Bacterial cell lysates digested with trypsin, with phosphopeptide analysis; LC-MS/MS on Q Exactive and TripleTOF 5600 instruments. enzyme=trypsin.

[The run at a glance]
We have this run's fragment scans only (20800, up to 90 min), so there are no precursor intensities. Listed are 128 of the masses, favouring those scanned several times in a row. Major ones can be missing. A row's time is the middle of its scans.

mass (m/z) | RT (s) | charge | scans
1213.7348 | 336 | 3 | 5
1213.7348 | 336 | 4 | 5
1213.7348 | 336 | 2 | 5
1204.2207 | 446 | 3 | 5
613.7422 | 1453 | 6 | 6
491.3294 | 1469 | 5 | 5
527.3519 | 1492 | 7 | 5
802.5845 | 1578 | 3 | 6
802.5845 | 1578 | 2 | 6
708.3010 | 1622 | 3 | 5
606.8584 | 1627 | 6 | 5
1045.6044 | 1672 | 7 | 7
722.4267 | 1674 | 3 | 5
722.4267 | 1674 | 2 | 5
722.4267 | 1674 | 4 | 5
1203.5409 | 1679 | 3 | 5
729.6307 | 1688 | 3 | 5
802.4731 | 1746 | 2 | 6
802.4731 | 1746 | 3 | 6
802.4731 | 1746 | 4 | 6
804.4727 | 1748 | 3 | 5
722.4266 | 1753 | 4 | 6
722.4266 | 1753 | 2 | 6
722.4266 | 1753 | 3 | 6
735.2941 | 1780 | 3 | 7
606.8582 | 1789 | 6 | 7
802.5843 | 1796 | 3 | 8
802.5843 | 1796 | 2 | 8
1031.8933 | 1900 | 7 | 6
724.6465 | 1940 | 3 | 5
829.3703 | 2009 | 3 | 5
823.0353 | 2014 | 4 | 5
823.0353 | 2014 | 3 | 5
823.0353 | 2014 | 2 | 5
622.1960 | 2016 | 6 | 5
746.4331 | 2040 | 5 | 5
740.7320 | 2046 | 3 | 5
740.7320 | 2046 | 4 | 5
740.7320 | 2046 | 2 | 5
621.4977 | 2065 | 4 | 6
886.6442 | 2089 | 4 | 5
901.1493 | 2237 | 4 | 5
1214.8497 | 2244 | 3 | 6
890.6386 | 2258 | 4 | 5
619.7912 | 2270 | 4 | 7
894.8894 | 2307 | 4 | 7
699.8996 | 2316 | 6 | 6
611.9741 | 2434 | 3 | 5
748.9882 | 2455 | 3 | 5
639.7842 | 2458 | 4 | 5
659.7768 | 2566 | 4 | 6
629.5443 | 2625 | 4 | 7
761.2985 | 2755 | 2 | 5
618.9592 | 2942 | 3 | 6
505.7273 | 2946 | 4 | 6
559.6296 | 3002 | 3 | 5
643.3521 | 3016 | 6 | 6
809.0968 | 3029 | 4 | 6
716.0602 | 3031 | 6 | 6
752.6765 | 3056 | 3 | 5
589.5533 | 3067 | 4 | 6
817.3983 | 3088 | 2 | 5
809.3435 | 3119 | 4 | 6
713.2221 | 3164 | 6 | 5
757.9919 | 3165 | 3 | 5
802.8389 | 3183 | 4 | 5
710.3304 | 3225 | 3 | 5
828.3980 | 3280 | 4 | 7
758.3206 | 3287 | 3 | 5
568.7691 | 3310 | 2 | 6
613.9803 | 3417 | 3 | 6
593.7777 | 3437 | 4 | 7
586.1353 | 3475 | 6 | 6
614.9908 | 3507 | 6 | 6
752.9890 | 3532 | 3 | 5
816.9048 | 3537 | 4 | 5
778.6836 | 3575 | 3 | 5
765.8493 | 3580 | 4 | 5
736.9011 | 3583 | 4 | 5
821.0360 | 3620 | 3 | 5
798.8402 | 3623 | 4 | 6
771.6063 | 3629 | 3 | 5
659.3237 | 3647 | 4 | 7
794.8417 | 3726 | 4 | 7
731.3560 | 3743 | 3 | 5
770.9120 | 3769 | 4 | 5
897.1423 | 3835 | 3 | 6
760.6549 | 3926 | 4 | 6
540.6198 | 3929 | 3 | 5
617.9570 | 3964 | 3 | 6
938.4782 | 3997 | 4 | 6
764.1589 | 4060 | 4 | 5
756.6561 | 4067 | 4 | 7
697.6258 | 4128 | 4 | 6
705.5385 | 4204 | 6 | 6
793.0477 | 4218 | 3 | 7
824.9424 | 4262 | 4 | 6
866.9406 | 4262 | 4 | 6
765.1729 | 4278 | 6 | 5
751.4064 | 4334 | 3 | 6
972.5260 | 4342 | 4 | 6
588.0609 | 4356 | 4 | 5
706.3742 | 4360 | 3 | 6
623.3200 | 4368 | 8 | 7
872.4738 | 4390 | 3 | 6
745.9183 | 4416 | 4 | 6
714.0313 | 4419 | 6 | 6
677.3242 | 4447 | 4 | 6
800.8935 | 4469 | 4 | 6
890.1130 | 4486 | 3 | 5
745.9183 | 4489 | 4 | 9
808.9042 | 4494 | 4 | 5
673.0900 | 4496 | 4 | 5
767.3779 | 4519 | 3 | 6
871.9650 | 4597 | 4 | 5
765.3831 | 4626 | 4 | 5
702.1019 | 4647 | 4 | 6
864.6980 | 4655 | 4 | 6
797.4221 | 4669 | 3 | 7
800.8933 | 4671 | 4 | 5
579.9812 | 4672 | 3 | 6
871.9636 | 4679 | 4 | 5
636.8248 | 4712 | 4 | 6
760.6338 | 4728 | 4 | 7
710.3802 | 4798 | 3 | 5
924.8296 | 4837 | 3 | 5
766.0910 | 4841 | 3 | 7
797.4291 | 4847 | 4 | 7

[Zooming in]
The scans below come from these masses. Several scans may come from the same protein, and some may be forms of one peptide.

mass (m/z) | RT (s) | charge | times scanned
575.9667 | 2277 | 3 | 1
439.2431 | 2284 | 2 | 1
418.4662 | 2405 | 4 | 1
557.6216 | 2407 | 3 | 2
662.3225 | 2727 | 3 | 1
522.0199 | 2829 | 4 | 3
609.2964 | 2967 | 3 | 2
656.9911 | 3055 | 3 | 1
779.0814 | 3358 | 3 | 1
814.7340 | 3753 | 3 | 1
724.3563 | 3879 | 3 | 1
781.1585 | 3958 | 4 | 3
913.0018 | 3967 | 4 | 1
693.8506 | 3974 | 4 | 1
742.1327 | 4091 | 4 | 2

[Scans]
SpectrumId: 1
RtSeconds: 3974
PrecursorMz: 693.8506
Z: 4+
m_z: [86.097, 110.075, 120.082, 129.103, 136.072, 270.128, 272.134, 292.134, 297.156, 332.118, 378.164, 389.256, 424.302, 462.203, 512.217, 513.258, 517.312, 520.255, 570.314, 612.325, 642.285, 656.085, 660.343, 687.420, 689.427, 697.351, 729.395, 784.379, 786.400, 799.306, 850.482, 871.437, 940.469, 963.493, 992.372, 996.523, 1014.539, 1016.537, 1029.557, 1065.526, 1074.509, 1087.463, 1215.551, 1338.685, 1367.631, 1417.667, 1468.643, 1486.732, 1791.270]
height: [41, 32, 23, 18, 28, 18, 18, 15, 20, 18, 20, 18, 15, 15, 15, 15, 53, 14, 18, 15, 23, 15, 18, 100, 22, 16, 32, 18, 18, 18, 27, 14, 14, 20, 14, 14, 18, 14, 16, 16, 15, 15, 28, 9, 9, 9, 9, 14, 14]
Assignments: {"imm(L/I)": 86.10, "imm(H)": 110.08, "imm(F)": 120.08, "y3": 389.26, "y4": 517.31, "y10-H2O^2+": 612.33, "b5": 642.29, "y6": 687.42, "y7": 850.48, "b8": 940.47, "y8-NH3": 996.52, "y11-H2O": 1338.69}
Leading candidate: IEHDFIGQM[Oxidation]EISDEVYYGIQTLR (0.90)

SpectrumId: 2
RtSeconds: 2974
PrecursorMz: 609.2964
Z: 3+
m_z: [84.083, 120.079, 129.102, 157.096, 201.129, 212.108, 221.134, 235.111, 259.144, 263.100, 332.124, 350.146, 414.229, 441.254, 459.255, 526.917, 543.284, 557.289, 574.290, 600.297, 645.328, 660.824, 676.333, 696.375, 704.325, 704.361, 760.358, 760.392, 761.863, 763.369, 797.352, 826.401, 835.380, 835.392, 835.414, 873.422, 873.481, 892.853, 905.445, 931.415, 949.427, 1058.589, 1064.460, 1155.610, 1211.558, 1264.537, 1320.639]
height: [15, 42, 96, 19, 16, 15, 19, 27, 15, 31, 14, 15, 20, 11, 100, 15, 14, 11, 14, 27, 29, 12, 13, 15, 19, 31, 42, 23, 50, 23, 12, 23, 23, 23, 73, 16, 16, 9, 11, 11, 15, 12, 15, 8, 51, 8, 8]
Assignments: {"imm(F)": 120.08, "a2": 129.10, "b2": 157.10, "y4-H2O": 441.25, "y4": 459.26, "y5": 574.29, "y6": 645.33, "y12^2+": 660.82, "y7": 760.36, "y14^2+": 761.86, "y15^2+": 835.39, "y8": 873.42, "y12": 1320.64}
Leading candidate: GVFDSFDGKIDADPNTK (0.99)

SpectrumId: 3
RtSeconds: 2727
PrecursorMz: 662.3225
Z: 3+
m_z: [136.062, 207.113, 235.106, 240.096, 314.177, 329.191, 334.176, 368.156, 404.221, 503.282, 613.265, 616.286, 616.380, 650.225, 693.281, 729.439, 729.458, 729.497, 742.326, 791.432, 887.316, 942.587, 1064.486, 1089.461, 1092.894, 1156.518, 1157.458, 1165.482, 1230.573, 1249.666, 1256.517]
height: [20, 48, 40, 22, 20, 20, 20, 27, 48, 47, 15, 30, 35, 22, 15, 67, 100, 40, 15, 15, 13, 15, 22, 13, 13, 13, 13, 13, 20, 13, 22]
Assignments: {"a2": 207.11, "b2": 235.11, "b3": 334.18, "y4": 404.22, "y5": 503.28, "y7": 729.46, "b11": 1256.52}
Leading candidate: AYVESGM[Oxidation]C[Carbamidomethyl]ENVLIVGAEK (0.90)

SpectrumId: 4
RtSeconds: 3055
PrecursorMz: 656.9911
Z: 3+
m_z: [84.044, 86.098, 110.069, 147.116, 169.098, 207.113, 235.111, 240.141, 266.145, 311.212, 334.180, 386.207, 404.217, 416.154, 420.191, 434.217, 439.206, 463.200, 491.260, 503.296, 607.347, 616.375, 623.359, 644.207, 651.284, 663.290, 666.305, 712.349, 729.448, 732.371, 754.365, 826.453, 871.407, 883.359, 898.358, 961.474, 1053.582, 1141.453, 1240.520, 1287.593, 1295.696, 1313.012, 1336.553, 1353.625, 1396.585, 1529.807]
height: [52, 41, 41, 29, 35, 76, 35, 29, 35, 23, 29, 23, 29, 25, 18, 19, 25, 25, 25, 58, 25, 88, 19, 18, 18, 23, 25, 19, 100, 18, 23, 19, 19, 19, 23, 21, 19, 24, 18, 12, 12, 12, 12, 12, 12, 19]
Compared with scan 3, this peptide measures about 15.99 Da lighter. The peaks in common include that scan's b2, b3, y4 and y7. Shifted by that mass: that scan's b11 to 1240.52.
Assignments: {"imm(L/I)": 86.10, "y1": 147.12, "a2": 207.11, "b2": 235.11, "b3": 334.18, "y4-H2O": 386.21, "y4": 404.22, "y5": 503.30, "y6": 616.38, "y7": 729.45, "b8": 898.36, "b10": 1141.45, "b11": 1240.52, "b12-NH3": 1336.55, "b12": 1353.63}
Leading candidate: AYVESGMC[Carbamidomethyl]ENVLIVGAEK (0.90)

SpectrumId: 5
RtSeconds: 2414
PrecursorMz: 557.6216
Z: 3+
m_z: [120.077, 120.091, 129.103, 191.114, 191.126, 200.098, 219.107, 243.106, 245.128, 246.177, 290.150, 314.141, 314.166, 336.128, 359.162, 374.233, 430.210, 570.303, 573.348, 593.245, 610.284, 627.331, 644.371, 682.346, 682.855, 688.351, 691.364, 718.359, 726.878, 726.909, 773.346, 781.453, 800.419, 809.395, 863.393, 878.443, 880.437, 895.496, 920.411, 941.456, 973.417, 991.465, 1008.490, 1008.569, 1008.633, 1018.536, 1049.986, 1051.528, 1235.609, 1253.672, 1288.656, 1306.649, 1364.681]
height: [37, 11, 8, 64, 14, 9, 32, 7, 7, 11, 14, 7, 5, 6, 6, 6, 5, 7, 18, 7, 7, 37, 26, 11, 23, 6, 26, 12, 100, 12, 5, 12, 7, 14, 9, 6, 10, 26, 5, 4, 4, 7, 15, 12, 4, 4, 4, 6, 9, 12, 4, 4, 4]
Assignments: {"y1-H2O": 129.10, "b3": 290.15, "y10^2+": 570.30, "y5": 573.35, "y11^2+": 627.33, "y6": 644.37, "y12-NH3^2+": 682.86, "y12^2+": 691.36, "b13-H2O^2+": 718.36, "y13^2+": 726.88, "y7": 781.45, "y14^2+": 800.42, "y8-NH3": 878.44, "y8": 895.50, "y9": 1008.57, "y11": 1253.67, "y12-NH3": 1364.68}
Leading candidate: AFAQNMLNHAQVQAK (0.75); AFAQNMLNHVQAQAK (0.20)

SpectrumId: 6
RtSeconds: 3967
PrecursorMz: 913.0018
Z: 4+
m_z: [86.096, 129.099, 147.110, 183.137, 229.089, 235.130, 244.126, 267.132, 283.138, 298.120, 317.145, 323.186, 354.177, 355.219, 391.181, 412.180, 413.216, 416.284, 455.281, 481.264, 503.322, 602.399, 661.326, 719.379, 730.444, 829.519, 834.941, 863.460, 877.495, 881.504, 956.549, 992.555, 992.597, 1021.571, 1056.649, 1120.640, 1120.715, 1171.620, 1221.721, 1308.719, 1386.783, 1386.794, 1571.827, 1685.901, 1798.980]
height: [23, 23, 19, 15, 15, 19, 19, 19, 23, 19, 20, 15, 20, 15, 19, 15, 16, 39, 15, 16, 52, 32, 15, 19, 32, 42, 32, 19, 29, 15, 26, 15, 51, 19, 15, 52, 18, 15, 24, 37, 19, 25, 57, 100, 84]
Assignments: {"imm(L/I)": 86.10, "y1": 147.11, "int TQS": 317.15, "int ANNL": 413.22, "y4": 416.28, "y5": 503.32, "y6": 602.40, "y7": 730.44, "y8": 829.52, "b15-NH3^2+": 834.94, "b17^2+": 956.55, "b9-NH3": 992.56, "y9": 992.60, "y11": 1120.64, "y13": 1308.72, "b12": 1386.78, "b14": 1571.83, "b15": 1685.90, "b16": 1798.98}
Leading candidate: KIQEVTGRPFVMANNLIEATQSTGAYVQVSGVLK (0.90)

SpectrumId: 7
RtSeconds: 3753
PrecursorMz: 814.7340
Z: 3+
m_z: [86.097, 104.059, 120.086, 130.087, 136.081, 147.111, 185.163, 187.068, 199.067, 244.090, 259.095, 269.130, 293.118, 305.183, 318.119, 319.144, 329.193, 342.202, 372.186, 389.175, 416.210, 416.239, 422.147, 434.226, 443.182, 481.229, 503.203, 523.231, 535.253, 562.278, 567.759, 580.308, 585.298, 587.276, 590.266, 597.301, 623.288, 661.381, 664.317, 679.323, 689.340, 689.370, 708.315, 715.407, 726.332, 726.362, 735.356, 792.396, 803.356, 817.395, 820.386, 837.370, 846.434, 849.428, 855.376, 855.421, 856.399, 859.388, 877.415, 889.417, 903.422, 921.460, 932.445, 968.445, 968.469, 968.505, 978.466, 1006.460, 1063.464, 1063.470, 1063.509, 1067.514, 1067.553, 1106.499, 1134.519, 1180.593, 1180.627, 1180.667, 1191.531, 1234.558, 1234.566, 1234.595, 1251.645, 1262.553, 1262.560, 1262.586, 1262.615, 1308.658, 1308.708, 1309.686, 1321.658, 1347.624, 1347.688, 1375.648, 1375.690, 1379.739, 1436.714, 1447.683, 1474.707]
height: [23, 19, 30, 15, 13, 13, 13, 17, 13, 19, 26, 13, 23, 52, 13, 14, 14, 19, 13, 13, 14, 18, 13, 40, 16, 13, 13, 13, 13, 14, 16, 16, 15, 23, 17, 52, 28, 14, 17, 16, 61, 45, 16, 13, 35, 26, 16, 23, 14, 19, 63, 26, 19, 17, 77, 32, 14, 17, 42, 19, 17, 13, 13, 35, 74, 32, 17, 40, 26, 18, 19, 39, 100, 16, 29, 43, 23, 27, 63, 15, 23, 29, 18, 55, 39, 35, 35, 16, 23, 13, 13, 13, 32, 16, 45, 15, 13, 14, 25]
Assignments: {"imm(L/I)": 86.10, "y1-NH3": 130.09, "y1": 147.11, "y3": 305.18, "int VLE": 342.20, "y4-H2O": 416.21, "y4": 434.23, "b10-H2O^2+": 523.23, "a5": 562.28, "b11^2+": 567.76, "b5": 590.27, "b14-H2O^2+": 679.32, "b6": 689.34, "y6-H2O": 708.32, "y6": 726.33, "b7-NH3": 803.36, "b7": 820.39, "y7-H2O": 837.37, "y7": 855.38, "b8-H2O": 859.39, "b8": 877.42, "y8": 968.45, "b9": 1006.46, "b10": 1063.46, "y9": 1067.51, "b11": 1134.52, "y10": 1180.59, "b12": 1191.53, "a13": 1234.57, "y11": 1251.65, "b13": 1262.56, "y12": 1308.66, "b14": 1375.65, "y14": 1436.71, "b15": 1474.71}
Leading candidate: DRNGFVMGEGAGALVLEEYESAK (0.99)

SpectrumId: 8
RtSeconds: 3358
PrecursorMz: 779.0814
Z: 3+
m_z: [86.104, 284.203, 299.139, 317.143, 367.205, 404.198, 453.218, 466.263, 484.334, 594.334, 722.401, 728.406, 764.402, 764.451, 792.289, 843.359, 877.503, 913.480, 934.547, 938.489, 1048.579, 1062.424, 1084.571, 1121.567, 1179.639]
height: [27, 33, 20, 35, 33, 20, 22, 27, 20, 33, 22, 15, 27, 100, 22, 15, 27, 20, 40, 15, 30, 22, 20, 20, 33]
Assignments: {"b3": 284.20, "y3": 367.21, "y7": 764.45, "y8": 877.50, "y9": 934.55, "y10": 1048.58, "y11": 1179.64}
Leading candidate: IGLISSQTNNGAMNGIGVQIGYK (0.55); IGIISSQTNNGAMNGIGVQIGYK (0.30)

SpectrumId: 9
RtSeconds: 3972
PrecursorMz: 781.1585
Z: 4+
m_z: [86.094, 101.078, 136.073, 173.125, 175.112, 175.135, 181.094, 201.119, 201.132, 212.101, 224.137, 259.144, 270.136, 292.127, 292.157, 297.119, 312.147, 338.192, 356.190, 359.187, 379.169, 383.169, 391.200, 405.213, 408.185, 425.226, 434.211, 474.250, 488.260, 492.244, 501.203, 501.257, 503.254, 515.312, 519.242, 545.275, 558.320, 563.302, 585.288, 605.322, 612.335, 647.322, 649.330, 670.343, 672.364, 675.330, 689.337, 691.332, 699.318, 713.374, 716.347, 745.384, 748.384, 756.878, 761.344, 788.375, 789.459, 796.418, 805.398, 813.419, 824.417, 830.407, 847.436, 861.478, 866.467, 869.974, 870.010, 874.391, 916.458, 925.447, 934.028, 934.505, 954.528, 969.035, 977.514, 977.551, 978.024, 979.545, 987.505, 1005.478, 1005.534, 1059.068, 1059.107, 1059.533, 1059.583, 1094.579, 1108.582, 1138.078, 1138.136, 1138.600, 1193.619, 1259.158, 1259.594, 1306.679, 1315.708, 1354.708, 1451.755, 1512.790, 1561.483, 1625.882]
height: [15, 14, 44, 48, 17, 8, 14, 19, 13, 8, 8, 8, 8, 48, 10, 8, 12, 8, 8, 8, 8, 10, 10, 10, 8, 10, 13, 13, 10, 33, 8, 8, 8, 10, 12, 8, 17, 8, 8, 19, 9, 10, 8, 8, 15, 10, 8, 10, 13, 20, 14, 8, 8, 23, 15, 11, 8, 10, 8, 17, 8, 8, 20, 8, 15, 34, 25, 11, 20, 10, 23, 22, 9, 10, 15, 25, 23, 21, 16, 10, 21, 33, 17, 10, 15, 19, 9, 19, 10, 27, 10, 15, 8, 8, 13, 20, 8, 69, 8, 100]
Assignments: {"imm(L/I)": 86.09, "imm(Y)": 136.07, "a2": 173.13, "int VYQ": 391.20, "y6-NH3^2+": 405.21, "b4": 492.24, "y4-NH3": 558.32, "y9^2+": 563.30, "b5": 605.32, "y5-NH3": 672.36, "y12^2+": 713.37, "y13-NH3^2+": 748.38, "y13^2+": 756.88, "y14^2+": 813.42, "b7-NH3": 830.41, "b7": 847.44, "y15^2+": 869.97, "b8-H2O": 916.46, "y17^2+": 977.51, "y17^2+ 13C": 978.02, "b9-H2O": 987.51, "y18^2+": 1059.07, "y19^2+": 1094.58, "y9-NH3": 1108.58, "y20^2+": 1138.08, "y21-NH3^2+": 1193.62, "y22^2+": 1259.16, "y23-H2O^2+": 1306.68, "y11": 1354.71, "y13": 1512.79, "y14": 1625.88}
Leading candidate: TVYQLNQSAYSQLLSATQELGHNPFRR (0.90)

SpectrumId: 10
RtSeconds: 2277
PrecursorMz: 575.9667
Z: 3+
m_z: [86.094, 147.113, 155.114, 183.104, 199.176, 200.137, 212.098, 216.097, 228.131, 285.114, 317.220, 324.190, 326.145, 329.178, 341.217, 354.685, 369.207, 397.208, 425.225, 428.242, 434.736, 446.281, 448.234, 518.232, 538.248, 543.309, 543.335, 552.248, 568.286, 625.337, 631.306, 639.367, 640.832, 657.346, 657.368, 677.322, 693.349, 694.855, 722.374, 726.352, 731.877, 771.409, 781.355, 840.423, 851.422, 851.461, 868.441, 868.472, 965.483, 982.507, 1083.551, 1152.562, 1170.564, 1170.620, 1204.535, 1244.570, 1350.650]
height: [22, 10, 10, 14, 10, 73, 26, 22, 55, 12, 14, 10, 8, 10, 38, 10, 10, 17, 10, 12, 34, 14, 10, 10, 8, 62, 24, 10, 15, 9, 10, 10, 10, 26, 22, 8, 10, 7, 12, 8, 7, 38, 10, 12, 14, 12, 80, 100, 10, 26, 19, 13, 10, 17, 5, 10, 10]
Assignments: {"imm(L/I)": 86.09, "y1": 147.11, "a2": 200.14, "int SQ": 216.10, "b2": 228.13, "y3": 317.22, "b3-NH3": 324.19, "int NPN": 326.15, "y6^2+": 329.18, "b3": 341.22, "int PEGL": 397.21, "b4": 428.24, "y8^2+": 434.74, "y5": 543.31, "b6-H2O": 625.34, "y6": 657.35, "y13^2+": 693.35, "y7": 771.41, "b8-H2O": 840.42, "y8-NH3": 851.42, "y8": 868.44, "y9-NH3": 965.48, "y9": 982.51, "y10": 1083.55, "y11-H2O": 1152.56, "y11": 1170.56}
Leading candidate: NLISQSTNPNNPEGLK (0.99)

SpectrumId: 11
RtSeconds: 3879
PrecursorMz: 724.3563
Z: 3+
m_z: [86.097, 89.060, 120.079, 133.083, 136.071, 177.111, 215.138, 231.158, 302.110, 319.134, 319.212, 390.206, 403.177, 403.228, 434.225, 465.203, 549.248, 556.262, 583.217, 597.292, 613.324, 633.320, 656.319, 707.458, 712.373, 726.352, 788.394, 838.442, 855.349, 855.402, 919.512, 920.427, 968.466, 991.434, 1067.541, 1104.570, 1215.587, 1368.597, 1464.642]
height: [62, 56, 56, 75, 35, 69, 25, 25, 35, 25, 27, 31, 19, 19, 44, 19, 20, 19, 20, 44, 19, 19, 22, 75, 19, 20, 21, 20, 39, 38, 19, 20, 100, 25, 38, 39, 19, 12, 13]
Compared with scan 7, the neutral mass is about 271.13 Da lighter. The peaks in common include that scan's y4 and y8. Shifted by that mass: that scan's b5 to 319.13 (b3 here), b7 to 549.25 (b5 here), b13 to 991.43 (b11 here).
Assignments: {"imm(L/I)": 86.10, "imm(F)": 120.08, "b3-NH3": 302.11, "b3": 319.13, "y4": 434.23, "b5": 549.25, "y5": 597.29, "y8": 968.47, "b11": 991.43, "y9": 1067.54}
Leading candidate: NGFVMGEGAGALVLEEYESAK (0.90)

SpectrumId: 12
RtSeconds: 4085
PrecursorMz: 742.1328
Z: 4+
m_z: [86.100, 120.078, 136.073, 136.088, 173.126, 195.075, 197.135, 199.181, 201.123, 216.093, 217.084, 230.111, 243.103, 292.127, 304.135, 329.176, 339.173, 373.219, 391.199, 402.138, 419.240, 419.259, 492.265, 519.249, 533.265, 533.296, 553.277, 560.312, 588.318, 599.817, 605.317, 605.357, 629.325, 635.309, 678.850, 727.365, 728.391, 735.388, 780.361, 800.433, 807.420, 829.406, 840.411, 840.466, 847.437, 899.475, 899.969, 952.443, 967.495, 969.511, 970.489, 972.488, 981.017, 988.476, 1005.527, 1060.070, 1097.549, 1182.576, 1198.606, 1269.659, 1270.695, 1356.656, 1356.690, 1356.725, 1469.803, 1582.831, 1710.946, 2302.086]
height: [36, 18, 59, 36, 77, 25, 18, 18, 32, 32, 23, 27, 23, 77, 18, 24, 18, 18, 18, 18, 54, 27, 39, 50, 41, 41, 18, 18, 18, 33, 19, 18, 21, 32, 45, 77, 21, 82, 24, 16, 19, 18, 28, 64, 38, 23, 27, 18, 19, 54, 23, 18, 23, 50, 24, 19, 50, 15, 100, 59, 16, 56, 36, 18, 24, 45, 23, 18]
Against scan 9, this peptide measures about 156.10 Da lighter. The peaks in common include that scan's b7. Moved by the same mass, divided by the ion's charge: that scan's y11 to 1198.61 (y10 here), y12^2+ to 635.31 (y11^2+ here), y17^2+ to 899.48 (y16^2+ here), y18^2+ to 981.02 (y17^2+ here).
Assignments: {"imm(F)": 120.08, "a2": 173.13, "b2": 201.12, "int VYQ": 391.20, "y3": 419.24, "y11^2+": 635.31, "y6": 727.37, "y13^2+": 735.39, "b7-H2O": 829.41, "b7": 847.44, "y16^2+": 899.48, "y16^2+ 13C": 899.97, "y17-NH3^2+": 972.49, "y17^2+": 981.02, "b9-NH3": 988.48, "y9": 1097.55, "y10": 1198.61, "y11": 1269.66, "y12": 1356.66, "y14": 1582.83}
Leading candidate: TVYQLNQSAYSQLLSATQELGHNPFR (0.90)

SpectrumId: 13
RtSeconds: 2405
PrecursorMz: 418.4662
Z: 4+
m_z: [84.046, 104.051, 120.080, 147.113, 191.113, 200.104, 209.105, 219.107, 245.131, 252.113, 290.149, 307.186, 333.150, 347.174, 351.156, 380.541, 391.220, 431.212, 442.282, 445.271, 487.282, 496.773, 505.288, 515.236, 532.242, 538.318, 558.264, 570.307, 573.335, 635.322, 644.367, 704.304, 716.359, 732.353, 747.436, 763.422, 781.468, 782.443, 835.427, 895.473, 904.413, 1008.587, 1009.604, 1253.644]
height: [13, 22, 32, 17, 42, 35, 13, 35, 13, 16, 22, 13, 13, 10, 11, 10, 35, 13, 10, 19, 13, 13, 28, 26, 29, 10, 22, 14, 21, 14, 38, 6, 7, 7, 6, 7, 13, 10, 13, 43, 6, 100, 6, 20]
Assignments: {"imm(Q-NH3)": 84.05, "imm(M)": 104.05, "imm(F)": 120.08, "y1": 147.11, "b3": 290.15, "y10^3+": 380.54, "y7^2+": 391.22, "y4": 445.27, "b5": 532.24, "y10^2+": 570.31, "y5": 573.34, "y6": 644.37, "y8": 895.47, "y11": 1253.64}
Leading candidate: AFAQNMLNHAQVQAK (0.99)

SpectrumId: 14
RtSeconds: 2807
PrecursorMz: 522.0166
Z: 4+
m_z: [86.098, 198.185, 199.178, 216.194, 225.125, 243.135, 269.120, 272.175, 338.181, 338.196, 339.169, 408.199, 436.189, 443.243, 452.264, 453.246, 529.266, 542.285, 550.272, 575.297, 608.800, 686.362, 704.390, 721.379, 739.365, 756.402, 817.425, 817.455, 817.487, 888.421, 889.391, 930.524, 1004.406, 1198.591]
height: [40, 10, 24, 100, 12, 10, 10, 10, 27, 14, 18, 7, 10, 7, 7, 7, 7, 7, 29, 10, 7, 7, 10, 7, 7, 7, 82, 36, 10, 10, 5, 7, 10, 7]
Assignments: {"imm(L/I)": 86.10, "b2-H2O": 225.13, "b2": 243.14, "b3-H2O": 339.17, "y3-NH3": 436.19, "b4-NH3": 453.25, "y4": 550.27, "y11^2+": 608.80, "b8": 756.40, "y11-H2O": 1198.59}
Leading candidate: ELNLGGTAIGTGINSHPDYR (0.90)

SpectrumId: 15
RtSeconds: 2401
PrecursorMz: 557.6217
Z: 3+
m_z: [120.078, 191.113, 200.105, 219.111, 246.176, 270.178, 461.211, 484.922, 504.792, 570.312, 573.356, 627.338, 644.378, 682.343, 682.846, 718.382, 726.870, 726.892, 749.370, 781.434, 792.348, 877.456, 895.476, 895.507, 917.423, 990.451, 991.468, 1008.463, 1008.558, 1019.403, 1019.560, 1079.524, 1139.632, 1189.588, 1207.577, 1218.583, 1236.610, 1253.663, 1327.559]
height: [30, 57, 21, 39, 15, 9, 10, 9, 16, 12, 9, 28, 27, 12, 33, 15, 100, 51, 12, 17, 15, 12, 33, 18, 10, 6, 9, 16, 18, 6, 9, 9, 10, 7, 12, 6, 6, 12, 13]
The same neutral mass as scan 13, at another charge and at about the same time. Shared peaks include scan 13's y6, y8, y10^2+ and y11.
Assignments: {"imm(F)": 120.08, "int AQ": 200.11, "b2": 219.11, "y13^3+": 484.92, "y9^2+": 504.79, "y10^2+": 570.31, "y6-NH3": 627.34, "y6": 644.38, "y12-NH3^2+": 682.85, "y13^2+": 726.87, "y7": 781.43, "y8": 895.48, "y9": 1008.56, "y11-NH3": 1236.61, "y11": 1253.66}
Leading candidate: AFAQNMLNHAQVQAK (0.55); AFAQNMLNHVQAQAK (0.45)

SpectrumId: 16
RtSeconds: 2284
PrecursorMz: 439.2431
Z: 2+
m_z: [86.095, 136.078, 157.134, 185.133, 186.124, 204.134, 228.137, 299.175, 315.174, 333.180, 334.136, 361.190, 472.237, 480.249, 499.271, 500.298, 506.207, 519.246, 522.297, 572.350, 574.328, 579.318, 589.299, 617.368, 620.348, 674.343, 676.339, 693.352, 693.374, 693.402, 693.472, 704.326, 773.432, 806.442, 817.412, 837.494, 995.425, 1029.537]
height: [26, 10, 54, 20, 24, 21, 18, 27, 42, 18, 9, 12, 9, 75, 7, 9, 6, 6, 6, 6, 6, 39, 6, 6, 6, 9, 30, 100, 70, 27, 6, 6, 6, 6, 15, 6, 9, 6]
Assignments: {"imm(L/I)": 86.10, "a2": 157.13, "y2-H2O": 186.12, "y2": 204.13, "int LN": 228.14, "b3": 299.18, "y3": 333.18, "int NVF": 361.19, "y4": 480.25, "y5": 579.32, "b6": 674.34, "y6-NH3": 676.34, "y6": 693.35, "y7": 806.44}
Leading candidate: ALNVFEGK (0.99)

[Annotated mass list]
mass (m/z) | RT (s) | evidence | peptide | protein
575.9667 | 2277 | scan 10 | NLISQSTNPNNPEGLK | Putative Outer membrane protein (A0A6F8EKS1)
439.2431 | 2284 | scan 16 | ALNVFEGK | Polyisoprenoid-binding protein (A0A0J8GYW4)
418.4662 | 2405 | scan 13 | AFAQNMLNHAQVQAK | a variant or close relative of Putative Outer membrane protein (A0A6F8EKS1)
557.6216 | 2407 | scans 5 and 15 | AFAQNMLNHAQVQAK (uncertain) | a variant or close relative of Putative Outer membrane protein (A0A6F8EKS1), if the peptide is right
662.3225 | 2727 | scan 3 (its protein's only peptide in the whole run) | AYVESGM[Oxidation]C[Carbamidomethyl]ENVLIVGAEK | a variant or close relative of fabH (rests on one peptide)
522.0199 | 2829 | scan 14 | ELNLGGTAIGTGINSHPDYR | aspA
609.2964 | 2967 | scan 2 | GVFDSFDGKIDADPNTK | Polyisoprenoid-binding protein (A0A0J8GYW4)
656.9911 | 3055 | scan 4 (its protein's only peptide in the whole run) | AYVESGMC[Carbamidomethyl]ENVLIVGAEK | a variant or close relative of fabH (rests on one peptide)
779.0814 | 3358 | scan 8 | IGLISSQTNNGAMNGIGVQIGYK (I or L uncertain) | Putative Outer membrane protein (A0A6F8EKS1)
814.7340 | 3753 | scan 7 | DRNGFVMGEGAGALVLEEYESAK | 3-oxoacyl-[acyl-carrier-protein] synthase 2 (A0AAW8XBK7)
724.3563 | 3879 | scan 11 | NGFVMGEGAGALVLEEYESAK | 3-oxoacyl-[acyl-carrier-protein] synthase 2 (A0AAW8XBK7)
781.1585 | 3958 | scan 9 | TVYQLNQSAYSQLLSATQELGHNPFRR | Putative Outer membrane protein (A0A6F8EKS1)
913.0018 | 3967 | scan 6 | KIQEVTGRPFVMANNLIEATQSTGAYVQVSGVLK | aspA
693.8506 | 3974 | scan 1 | IEHDFIGQM[Oxidation]EISDEVYYGIQTLR | aspA
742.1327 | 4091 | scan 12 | TVYQLNQSAYSQLLSATQELGHNPFR | Putative Outer membrane protein (A0A6F8EKS1)

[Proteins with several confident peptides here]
- Scans 1, 6 and 14: 3 peptides of Aspartate ammonia-lyase (aspA, P56149). These scans cover residues 3-25, 222-241 and 247-280 of its 468 residues.
- Scans 2 and 16: 2 peptides of Polyisoprenoid-binding protein (HK440_07125, A0A0J8GYW4). These scans cover residues 43-67 of its 182 residues.
- Scans 7 and 11: 2 peptides of 3-oxoacyl-[acyl-carrier-protein] synthase 2 (RGC53_01355, A0AAW8XBK7). These scans cover residues 229-251 of its 412 residues.
- Scans 8, 9, 10, 12 and 13: 5 peptides of Putative Outer membrane protein (A0A6F8EKS1) or of its close relatives. Scans 5 and 15 may belong here too.